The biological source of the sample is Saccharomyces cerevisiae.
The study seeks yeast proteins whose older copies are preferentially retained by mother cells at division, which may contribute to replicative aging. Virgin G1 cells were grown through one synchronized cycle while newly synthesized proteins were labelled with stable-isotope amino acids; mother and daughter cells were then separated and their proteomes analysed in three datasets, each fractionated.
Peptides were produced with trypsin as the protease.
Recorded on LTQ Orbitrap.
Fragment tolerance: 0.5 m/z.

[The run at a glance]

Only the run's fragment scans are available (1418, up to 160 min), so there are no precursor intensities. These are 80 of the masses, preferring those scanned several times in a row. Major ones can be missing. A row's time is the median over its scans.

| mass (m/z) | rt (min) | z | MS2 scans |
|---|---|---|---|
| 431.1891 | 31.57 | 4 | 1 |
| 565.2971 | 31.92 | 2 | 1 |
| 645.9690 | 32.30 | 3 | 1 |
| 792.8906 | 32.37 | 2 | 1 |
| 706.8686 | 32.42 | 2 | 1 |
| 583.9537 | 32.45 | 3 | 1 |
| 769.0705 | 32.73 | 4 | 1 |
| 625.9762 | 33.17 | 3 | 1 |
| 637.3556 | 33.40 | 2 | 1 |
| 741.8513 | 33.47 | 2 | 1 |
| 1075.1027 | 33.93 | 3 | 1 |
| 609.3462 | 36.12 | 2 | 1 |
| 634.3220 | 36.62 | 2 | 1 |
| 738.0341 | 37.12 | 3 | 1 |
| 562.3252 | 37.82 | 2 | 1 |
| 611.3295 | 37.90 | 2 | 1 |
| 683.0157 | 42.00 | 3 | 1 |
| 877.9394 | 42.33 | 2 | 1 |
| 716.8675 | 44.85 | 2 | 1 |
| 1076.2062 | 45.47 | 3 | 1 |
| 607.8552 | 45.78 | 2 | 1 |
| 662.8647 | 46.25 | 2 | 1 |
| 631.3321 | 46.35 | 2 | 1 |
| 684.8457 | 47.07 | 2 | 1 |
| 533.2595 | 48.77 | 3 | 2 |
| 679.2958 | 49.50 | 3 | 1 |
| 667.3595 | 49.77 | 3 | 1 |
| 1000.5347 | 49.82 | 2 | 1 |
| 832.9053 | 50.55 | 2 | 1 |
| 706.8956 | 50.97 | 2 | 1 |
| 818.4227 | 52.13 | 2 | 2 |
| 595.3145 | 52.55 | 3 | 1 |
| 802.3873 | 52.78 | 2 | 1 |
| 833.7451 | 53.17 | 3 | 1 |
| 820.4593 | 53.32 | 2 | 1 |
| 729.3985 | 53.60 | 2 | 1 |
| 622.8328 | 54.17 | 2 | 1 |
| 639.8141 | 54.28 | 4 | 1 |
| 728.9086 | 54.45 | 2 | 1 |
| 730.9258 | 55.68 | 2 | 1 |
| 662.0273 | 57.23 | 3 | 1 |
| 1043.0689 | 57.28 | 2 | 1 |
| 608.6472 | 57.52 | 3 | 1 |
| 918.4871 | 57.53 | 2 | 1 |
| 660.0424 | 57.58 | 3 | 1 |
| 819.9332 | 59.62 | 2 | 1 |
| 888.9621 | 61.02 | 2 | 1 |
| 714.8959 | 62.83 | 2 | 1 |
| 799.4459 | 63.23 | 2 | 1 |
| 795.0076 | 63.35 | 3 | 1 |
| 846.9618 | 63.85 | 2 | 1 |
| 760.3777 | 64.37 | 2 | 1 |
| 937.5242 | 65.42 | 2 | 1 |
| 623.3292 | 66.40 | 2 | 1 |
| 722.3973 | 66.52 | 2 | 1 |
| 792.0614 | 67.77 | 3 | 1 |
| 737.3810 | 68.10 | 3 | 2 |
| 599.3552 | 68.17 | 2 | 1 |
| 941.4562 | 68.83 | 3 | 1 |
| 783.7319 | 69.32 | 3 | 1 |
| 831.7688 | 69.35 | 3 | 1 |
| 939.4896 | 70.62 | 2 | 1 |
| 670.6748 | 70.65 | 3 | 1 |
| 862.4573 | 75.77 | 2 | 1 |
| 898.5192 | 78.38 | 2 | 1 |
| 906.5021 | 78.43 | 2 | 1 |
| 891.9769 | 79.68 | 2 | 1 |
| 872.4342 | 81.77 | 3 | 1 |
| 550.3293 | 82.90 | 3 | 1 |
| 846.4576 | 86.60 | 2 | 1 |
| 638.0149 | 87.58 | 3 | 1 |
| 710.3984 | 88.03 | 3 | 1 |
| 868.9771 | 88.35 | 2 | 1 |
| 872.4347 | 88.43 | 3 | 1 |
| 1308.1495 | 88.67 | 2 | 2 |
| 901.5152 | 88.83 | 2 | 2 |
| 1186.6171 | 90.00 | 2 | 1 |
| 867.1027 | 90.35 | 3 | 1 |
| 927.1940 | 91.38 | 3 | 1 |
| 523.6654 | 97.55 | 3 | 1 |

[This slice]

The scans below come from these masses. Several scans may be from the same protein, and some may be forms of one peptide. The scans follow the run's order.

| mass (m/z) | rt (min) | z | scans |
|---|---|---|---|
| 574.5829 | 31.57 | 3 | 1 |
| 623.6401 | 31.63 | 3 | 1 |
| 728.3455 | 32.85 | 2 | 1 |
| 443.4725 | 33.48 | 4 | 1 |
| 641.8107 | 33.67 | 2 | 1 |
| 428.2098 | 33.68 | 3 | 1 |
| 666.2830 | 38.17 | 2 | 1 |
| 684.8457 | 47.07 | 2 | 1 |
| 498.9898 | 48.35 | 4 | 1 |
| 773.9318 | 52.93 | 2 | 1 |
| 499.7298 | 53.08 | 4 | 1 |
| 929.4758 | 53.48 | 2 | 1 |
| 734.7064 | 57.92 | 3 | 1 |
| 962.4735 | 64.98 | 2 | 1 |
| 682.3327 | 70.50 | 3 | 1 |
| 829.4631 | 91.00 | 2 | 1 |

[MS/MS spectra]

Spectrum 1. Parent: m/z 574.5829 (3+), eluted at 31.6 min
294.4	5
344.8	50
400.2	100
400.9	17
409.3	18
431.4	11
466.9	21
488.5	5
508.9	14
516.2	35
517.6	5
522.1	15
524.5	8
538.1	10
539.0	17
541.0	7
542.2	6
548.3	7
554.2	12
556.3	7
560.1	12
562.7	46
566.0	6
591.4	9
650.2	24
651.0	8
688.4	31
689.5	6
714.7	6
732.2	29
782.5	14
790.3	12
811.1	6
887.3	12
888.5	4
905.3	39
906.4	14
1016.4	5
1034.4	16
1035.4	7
Best match: TGTYHDDDEPC(cam)HLR(+6) [confident]
Protein: Probable electron transfer flavoprotein-ubiquinone oxidoreductase, mitochondrial (CIR2, Q08822)
Ion assignments: {"y2": 294.4, "y5²⁺": 344.8, "y6²⁺": 409.3, "y3": 431.4, "y7²⁺": 466.9, "y11³⁺": 488.5, "b9²⁺": 517.6, "y12³⁺": 522.1, "y8²⁺": 524.5, "y13³⁺": 541.0, "y4": 591.4, "y10²⁺": 650.2, "y5": 688.4, "y5 M+1": 689.5, "b12²⁺": 714.7, "y11²⁺": 732.2, "y12²⁺": 782.5, "b7": 790.3, "y13²⁺": 811.1, "b8": 905.3, "b8 M+1": 906.4, "b9-H2O": 1016.4, "b9": 1034.4, "b9 M+1": 1035.4}

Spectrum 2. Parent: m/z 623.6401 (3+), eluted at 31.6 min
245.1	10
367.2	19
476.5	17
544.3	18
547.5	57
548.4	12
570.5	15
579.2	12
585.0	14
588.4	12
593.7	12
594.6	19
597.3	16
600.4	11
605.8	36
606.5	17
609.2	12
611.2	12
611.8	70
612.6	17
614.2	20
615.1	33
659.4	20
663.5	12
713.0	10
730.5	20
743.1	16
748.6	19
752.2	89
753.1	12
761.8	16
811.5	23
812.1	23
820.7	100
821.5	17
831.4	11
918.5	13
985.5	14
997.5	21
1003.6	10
Best match: TQHPDKEDSTADVNIAK [confident]
Protein: Regulatory protein SWI4 (SWI4, P25302)
Ion assignments: {"b3": 367.2, "b8²⁺": 476.5, "y5": 544.3, "y15³⁺": 547.5, "b10²⁺": 570.5, "b5": 579.2, "b11²⁺": 605.8, "y6": 659.4, "b12²⁺": 663.5, "b13²⁺": 713.0, "y7": 730.5, "y14²⁺": 752.2, "y15²⁺": 820.7, "y8": 831.4, "y9": 918.5}

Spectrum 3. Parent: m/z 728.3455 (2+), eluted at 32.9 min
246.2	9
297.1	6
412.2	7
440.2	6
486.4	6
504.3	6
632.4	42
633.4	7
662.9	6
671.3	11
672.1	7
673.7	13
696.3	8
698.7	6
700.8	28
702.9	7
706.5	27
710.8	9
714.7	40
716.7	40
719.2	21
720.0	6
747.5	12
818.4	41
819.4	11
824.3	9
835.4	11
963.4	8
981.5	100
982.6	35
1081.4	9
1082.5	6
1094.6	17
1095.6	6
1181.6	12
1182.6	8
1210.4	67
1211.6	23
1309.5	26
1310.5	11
Best match: GGC(cam)SIYADKEEVK [confident]
Protein: Peptidyl-prolyl cis-trans isomerase CYP7 (CPR7, P47103)
Ion assignments: {"y2": 246.2, "y4-H2O": 486.4, "y4": 504.3, "y5": 632.4, "y5 M+1": 633.4, "y11²⁺": 671.3, "prec-H2O²⁺": 719.2, "y6": 747.5, "y7": 818.4, "y7 M+1": 819.4, "b8": 824.3, "y8-H2O": 963.4, "y8": 981.5, "y8 M+1": 982.6, "b10": 1081.4, "b10 M+1": 1082.5, "y9": 1094.6, "y9 M+1": 1095.6, "y10": 1181.6, "b11": 1210.4, "b11 M+1": 1211.6, "b12": 1309.5, "b12 M+1": 1310.5}

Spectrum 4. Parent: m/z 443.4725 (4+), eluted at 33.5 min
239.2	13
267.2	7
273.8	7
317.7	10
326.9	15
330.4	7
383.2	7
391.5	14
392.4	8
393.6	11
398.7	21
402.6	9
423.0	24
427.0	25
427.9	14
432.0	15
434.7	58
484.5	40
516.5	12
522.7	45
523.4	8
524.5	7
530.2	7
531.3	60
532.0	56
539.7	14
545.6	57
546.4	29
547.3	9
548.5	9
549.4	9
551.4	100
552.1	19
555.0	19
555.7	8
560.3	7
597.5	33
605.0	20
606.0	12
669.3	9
Best match: C(cam)IHQLTTDLQDEVAK [leaning]
Protein: Importin subunit beta-4 (KAP123, P40069), if the peptide is right
Ion assignments: {"b5²⁺": 326.9, "a3": 383.2, "y10²⁺": 560.3}

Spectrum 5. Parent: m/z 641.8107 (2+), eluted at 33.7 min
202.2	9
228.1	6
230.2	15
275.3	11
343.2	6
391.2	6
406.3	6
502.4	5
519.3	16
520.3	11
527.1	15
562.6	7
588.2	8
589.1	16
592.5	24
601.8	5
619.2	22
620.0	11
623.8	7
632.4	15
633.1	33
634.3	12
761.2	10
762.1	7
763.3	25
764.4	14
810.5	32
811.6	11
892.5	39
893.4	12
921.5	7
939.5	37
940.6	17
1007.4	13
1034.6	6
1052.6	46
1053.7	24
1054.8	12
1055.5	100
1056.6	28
Best match: VKYEEDIC(cam)AR [confident]
Protein: Proteasome activator BLM10 (BLM10, P43583)
Ion assignments: {"b3": 391.2, "y3": 406.3, "y4": 519.3, "y9²⁺": 592.5, "b5-NH3": 632.4, "prec-H2O²⁺": 633.1, "y6": 763.3, "y7": 892.5, "y7 M+1": 893.4, "y8": 1055.5, "y8 M+1": 1056.6}

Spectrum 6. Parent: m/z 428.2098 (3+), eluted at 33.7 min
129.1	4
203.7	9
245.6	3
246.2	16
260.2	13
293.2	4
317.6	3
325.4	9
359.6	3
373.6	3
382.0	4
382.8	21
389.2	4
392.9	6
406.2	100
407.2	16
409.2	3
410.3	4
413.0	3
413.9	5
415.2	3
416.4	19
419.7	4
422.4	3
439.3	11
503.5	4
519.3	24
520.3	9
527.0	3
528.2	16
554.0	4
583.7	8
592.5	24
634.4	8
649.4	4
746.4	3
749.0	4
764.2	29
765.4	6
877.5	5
Same neutral mass as scan 5, in a different charge state and at about the same time. Shared peaks include that scan's y3, y4 and y9²⁺.
Best match: VKYEEDIC(cam)AR [confident]
Protein: Proteasome activator BLM10 (BLM10, P43583)
Ion assignments: {"y3²⁺": 203.7, "y2": 246.2, "y4²⁺": 260.2, "y5²⁺": 317.6, "b5²⁺": 325.4, "y3-NH3": 389.2, "y3": 406.2, "y3 M+1": 407.2, "b7²⁺": 439.3, "y4": 519.3, "y8²⁺": 528.2, "y9²⁺": 592.5, "y5": 634.4, "b5": 649.4, "b7": 877.5}

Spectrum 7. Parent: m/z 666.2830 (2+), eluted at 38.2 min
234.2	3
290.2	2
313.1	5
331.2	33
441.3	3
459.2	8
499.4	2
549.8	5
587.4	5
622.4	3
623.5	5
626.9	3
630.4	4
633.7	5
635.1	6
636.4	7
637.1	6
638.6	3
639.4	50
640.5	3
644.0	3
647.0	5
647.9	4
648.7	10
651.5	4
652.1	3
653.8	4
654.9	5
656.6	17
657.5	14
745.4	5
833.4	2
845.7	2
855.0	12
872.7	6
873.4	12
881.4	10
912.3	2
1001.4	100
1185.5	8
Best match: HVMMDMQQPSQ [confident]
Protein: Small ribosomal subunit protein uS17m (MRPS17, Q03246)
Ion assignments: {"y2": 234.2, "y3-H2O": 313.1, "y3": 331.2, "y4-H2O": 441.3, "y4": 459.2, "y5": 587.4, "b6": 745.4, "y7": 833.4, "b7": 873.4, "b8": 1001.4, "b10": 1185.5}

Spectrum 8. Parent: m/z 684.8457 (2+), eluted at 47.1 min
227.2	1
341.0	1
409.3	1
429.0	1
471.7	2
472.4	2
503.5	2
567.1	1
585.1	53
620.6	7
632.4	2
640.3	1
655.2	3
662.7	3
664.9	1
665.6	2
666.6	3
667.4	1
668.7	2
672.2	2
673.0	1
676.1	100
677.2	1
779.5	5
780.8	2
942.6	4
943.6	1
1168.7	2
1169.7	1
Best match: EAPEYFESIKR [confident]
Protein: Glutamine--tRNA ligase (GLN4, P13188)
Ion assignments: {"b4-H2O": 409.3, "y4": 503.5, "y9²⁺": 585.1, "y10²⁺": 620.6, "y5": 632.4, "prec-H2O²⁺": 676.1, "y6": 779.5, "y7": 942.6, "y7 M+1": 943.6}

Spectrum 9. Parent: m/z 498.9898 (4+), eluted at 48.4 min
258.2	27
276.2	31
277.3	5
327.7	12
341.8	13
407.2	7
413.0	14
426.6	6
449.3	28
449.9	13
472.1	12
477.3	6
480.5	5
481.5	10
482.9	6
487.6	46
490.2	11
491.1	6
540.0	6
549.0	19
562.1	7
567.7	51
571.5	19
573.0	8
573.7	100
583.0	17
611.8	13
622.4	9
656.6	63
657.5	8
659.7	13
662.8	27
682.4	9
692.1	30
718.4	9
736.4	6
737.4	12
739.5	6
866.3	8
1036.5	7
Best match: C(cam)SIHLAGLEDSQYKDEK [confident]
Protein: Protein arginine N-methyltransferase 1 (HMT1, P38074)
Ion assignments: {"y2-H2O": 258.2, "y2": 276.2, "b6²⁺ or y5²⁺": 341.8, "b8²⁺": 426.6, "y7²⁺": 449.3, "b10-H2O²⁺": 540.0, "b10²⁺": 549.0, "y9²⁺": 571.5, "b15³⁺": 573.7, "y15³⁺": 583.0, "y16³⁺": 611.8, "y11²⁺ or b12²⁺": 656.6, "y5 or b6": 682.4, "y12²⁺": 692.1, "b7": 739.5}

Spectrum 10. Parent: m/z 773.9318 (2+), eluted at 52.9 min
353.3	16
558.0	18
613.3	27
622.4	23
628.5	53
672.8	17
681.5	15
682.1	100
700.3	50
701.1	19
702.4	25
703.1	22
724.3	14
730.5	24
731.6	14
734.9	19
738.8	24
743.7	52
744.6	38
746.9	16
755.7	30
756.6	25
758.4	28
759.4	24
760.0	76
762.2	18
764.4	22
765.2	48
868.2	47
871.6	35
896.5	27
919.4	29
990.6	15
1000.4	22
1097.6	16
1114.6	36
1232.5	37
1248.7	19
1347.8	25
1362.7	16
Best match: AILENEK(+6)DFQSLK(+6) [doubtful]
Protein: Hsp90 co-chaperone Cdc37 (CDC37, P06101), if the peptide is right
Ion assignments: {"y3": 353.3, "y5": 628.5, "y11²⁺": 682.1, "y12²⁺": 738.8, "y6": 743.7, "prec-H2O²⁺": 765.2, "b8": 919.4, "y11": 1362.7}

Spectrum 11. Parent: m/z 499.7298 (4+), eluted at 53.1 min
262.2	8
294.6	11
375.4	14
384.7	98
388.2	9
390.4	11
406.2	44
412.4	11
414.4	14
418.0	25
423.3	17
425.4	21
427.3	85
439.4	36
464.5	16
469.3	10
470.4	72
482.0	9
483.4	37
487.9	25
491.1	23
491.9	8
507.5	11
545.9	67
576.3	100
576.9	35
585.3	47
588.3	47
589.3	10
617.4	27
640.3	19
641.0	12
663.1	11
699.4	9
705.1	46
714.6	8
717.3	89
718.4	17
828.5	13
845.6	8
Best match: HGMKEEVPGWQEYYDK [confident]
Protein: Elongation factor 2 (EFT1, P32324)
Ion assignments: {"y2": 262.2, "b10³⁺": 384.7, "b7²⁺": 406.2, "y6²⁺": 423.3, "y3": 425.4, "b11³⁺": 427.3, "b12³⁺": 470.4, "b9²⁺": 483.4, "b10²⁺": 576.3, "y4": 588.3, "y4 M+1": 589.3, "b11²⁺": 640.3, "y5-H2O": 699.4, "b12²⁺": 705.1, "y5": 717.3, "y5 M+1": 718.4, "y6": 845.6}

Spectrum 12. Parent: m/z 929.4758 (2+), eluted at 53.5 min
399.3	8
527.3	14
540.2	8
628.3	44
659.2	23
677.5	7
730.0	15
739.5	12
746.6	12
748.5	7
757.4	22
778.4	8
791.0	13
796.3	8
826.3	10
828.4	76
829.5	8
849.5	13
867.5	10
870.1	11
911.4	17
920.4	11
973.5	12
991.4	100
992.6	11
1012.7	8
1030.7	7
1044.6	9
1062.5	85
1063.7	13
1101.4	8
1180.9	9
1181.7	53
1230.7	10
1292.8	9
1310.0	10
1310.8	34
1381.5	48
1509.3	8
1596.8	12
Best match: FKTATKLDEFTGETNR [leaning]
Protein: Folic acid synthesis protein FOL1 (FOL1, P53848), if the peptide is right
Ion assignments: {"prec-H2O²⁺": 920.4, "y10": 1181.7, "y11-NH3": 1292.8}

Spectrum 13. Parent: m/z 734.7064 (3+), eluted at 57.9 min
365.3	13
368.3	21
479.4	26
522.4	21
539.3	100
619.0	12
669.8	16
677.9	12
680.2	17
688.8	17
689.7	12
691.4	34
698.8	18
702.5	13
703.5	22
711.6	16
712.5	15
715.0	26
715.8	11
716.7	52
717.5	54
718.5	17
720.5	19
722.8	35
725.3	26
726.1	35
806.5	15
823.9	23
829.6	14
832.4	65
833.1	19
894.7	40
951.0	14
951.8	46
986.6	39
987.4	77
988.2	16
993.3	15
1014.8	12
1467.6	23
Best match: NVIAHTLDENEC(cam)APVPPAVR [fairly confident]
Protein: Succinate dehydrogenase [ubiquinone] flavoprotein subunit 2, mitochondrial (YJL045W, P47052)
Ion assignments: {"y7²⁺": 368.3, "y5": 539.3, "b11²⁺": 619.0, "y12²⁺": 669.8, "b12²⁺": 698.8, "y7-H2O": 717.5, "y7-H2O M+1": 718.5, "b13-H2O²⁺": 725.3, "y8": 806.5, "b15-NH3²⁺ or b15-H2O²⁺": 823.9, "b15²⁺": 832.4, "b9": 993.3, "b19²⁺": 1014.8, "b13": 1467.6}

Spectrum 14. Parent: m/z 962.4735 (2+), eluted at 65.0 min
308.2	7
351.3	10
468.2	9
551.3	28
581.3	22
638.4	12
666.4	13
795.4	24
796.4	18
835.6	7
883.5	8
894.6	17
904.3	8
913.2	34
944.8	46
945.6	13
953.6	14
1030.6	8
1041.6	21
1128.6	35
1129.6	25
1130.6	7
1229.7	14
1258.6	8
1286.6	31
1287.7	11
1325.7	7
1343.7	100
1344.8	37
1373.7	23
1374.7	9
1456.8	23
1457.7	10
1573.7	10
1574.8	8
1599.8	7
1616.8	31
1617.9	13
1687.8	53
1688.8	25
Best match: VHAC(cam)IGGTSFVEDAEGLR(+6) [confident]
Protein: ATP-dependent RNA helicase eIF4A (TIF1, P10081)
Ion assignments: {"b3": 308.2, "y3": 351.3, "b4": 468.2, "y5": 551.3, "b5": 581.3, "b6": 638.4, "y6": 666.4, "y7": 795.4, "b8": 796.4, "y16-H2O²⁺": 835.6, "b9": 883.5, "y8": 894.6, "y17²⁺": 913.2, "prec-H2O²⁺": 953.6, "b10": 1030.6, "y9": 1041.6, "y10": 1128.6, "b11": 1129.6, "b11 M+1": 1130.6, "y11": 1229.7, "b12": 1258.6, "y12": 1286.6, "y12 M+1": 1287.7, "y13-H2O": 1325.7, "y13": 1343.7, "y13 M+1": 1344.8, "b13": 1373.7, "b13 M+1": 1374.7, "y14": 1456.8, "y14 M+1": 1457.7, "b15": 1573.7, "b15 M+1": 1574.8, "y15-NH3": 1599.8, "y15": 1616.8, "y15 M+1": 1617.9, "y16": 1687.8, "y16 M+1": 1688.8}

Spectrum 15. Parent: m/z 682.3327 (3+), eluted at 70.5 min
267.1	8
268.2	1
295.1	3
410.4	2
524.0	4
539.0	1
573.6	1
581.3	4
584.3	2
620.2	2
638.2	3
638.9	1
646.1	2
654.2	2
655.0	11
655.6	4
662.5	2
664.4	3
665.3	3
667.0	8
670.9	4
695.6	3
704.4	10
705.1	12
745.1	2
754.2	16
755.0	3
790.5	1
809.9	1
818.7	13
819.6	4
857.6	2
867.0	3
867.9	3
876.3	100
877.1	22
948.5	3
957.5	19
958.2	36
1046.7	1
Best match: MYDEVVFDHLHEITYK(+6) [confident]
Protein: Mitochondrial-processing peptidase subunit beta (MAS1, P10507)
Ion assignments: {"a2": 267.1, "b2": 295.1, "y8²⁺": 524.0, "y9²⁺": 581.3, "b5-H2O": 620.2, "b5": 638.2, "y10²⁺": 655.0, "y11²⁺": 704.4, "y12²⁺": 754.2, "y13²⁺": 818.7, "y14-H2O²⁺": 867.0, "y14²⁺": 876.3, "y15-H2O²⁺": 948.5, "y15²⁺": 957.5}

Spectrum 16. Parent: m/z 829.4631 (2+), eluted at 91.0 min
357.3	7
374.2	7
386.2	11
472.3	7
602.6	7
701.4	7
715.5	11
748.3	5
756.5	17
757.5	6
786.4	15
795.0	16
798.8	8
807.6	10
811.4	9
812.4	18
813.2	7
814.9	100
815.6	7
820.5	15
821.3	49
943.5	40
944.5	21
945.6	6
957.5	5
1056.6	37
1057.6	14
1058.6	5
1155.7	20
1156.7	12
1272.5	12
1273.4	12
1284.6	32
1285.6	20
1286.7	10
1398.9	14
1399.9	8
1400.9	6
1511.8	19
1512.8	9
Best match: RNDTTLLEIVENLK [confident]
Protein: NAD-specific glutamate dehydrogenase (GDH2, P33327)
Ion assignments: {"y3-NH3": 357.3, "y3": 374.2, "b3": 386.2, "b8²⁺": 472.3, "y5": 602.6, "b6": 701.4, "y6": 715.5, "b13²⁺": 756.5, "prec-H2O²⁺": 820.5, "b8": 943.5, "b8 M+1": 944.5, "y8": 957.5, "b9": 1056.6, "b9 M+1": 1057.6, "b10": 1155.7, "b10 M+1": 1156.7, "b11": 1284.6, "b11 M+1": 1285.6, "b12": 1398.9, "b12 M+1": 1399.9, "b13": 1511.8, "b13 M+1": 1512.8}

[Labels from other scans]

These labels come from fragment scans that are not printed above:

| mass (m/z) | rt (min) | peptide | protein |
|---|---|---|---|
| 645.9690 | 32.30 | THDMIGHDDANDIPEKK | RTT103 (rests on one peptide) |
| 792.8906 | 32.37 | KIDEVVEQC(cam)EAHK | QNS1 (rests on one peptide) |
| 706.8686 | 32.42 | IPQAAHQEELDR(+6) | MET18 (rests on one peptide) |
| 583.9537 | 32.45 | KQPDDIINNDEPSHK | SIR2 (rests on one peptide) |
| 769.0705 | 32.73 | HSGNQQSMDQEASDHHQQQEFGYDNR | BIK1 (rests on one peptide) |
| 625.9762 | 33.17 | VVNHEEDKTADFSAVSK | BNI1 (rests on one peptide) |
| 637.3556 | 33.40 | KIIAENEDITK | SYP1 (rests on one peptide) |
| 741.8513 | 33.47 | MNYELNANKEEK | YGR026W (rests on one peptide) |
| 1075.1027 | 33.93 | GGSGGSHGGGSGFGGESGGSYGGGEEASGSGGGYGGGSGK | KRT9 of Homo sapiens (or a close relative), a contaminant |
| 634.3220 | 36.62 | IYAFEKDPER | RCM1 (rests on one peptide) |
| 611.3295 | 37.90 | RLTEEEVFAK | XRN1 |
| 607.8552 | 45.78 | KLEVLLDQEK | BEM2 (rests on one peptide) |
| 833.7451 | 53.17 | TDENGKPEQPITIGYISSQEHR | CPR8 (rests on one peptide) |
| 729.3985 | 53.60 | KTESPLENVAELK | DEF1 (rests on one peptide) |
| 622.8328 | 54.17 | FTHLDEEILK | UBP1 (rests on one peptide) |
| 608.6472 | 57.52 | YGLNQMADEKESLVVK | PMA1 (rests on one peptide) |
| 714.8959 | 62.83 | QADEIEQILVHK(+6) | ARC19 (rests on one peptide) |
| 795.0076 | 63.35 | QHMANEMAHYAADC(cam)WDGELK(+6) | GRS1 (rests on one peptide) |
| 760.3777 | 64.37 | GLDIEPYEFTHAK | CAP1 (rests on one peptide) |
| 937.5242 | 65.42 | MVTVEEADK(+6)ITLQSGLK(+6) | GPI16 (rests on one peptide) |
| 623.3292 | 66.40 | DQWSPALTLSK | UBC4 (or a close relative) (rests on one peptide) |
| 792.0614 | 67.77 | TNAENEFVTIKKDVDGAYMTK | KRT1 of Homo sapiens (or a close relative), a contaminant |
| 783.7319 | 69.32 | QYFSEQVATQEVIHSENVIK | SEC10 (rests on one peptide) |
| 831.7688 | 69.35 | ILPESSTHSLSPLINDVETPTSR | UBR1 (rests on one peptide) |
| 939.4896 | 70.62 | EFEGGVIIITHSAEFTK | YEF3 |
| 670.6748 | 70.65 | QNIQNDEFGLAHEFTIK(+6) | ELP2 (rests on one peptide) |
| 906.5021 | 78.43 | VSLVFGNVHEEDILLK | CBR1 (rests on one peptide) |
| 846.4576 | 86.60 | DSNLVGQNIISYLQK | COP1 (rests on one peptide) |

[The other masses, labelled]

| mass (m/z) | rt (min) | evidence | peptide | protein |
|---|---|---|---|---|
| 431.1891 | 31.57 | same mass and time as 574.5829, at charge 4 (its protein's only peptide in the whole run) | TGTYHDDDEPC(cam)HLR(+6) | CIR2 (rests on one peptide) |
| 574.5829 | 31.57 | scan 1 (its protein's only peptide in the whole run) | TGTYHDDDEPC(cam)HLR(+6) | CIR2 (rests on one peptide) |
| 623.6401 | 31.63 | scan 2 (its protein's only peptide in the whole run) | TQHPDKEDSTADVNIAK | SWI4 (rests on one peptide) |
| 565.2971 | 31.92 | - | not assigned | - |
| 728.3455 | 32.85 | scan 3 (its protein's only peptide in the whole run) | GGC(cam)SIYADKEEVK | CPR7 (rests on one peptide) |
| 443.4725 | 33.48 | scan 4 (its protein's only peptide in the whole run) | C(cam)IHQLTTDLQDEVAK (uncertain) | KAP123, if the peptide is right (rests on one peptide) |
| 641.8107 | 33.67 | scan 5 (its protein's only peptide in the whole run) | VKYEEDIC(cam)AR | BLM10 (rests on one peptide) |
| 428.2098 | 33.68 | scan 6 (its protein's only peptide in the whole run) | VKYEEDIC(cam)AR | BLM10 (rests on one peptide) |
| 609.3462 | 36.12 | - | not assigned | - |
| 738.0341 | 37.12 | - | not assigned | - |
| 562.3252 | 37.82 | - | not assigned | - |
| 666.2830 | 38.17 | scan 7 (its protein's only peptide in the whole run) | HVMMDMQQPSQ | MRPS17 (rests on one peptide) |
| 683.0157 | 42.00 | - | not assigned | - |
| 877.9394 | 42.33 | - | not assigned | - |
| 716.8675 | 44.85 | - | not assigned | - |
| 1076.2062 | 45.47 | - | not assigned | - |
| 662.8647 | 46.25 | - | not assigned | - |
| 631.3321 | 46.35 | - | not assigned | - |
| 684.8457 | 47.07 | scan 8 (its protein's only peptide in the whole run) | EAPEYFESIKR | GLN4 (rests on one peptide) |
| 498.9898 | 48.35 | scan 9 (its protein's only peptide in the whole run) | C(cam)SIHLAGLEDSQYKDEK | HMT1 (rests on one peptide) |
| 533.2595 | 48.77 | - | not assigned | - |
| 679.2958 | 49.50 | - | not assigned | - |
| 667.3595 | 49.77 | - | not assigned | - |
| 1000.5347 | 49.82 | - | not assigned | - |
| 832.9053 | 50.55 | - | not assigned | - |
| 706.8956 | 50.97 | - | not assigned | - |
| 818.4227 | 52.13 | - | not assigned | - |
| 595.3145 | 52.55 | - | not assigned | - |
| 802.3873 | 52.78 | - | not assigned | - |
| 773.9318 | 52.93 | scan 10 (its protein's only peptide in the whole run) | AILENEK(+6)DFQSLK(+6) (only a guess) | CDC37, if the peptide is right (rests on one peptide) |
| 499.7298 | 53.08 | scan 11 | HGMKEEVPGWQEYYDK | EFT1 |
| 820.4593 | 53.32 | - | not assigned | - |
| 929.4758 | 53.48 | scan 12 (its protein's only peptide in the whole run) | FKTATKLDEFTGETNR (uncertain) | FOL1, if the peptide is right (rests on one peptide) |
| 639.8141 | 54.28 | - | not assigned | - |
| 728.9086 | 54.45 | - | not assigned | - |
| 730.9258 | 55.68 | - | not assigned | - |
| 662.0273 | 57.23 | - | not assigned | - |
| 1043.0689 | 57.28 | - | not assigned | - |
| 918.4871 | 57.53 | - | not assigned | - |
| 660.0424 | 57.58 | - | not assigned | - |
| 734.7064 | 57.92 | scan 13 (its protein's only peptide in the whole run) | NVIAHTLDENEC(cam)APVPPAVR | YJL045W (rests on one peptide) |
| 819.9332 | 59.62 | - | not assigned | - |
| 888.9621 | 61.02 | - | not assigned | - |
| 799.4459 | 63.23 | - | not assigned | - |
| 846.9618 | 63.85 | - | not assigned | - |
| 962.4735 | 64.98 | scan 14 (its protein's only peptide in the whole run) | VHAC(cam)IGGTSFVEDAEGLR(+6) | TIF1 (rests on one peptide) |
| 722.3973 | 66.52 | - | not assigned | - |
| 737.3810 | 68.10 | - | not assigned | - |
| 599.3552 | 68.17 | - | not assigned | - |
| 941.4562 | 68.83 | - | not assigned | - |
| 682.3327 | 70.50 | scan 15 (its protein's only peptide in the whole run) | MYDEVVFDHLHEITYK(+6) | MAS1 (rests on one peptide) |
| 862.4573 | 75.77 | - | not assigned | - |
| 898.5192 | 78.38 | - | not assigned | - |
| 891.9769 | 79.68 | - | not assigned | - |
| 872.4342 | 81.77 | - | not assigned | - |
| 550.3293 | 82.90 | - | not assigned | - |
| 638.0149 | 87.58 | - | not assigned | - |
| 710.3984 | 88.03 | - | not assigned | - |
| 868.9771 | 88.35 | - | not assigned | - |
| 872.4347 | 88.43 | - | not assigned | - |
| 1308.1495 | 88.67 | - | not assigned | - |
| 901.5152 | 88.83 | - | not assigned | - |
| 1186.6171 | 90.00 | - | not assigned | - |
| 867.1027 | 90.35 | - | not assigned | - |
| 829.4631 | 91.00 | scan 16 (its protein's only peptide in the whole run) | RNDTTLLEIVENLK | GDH2 (rests on one peptide) |
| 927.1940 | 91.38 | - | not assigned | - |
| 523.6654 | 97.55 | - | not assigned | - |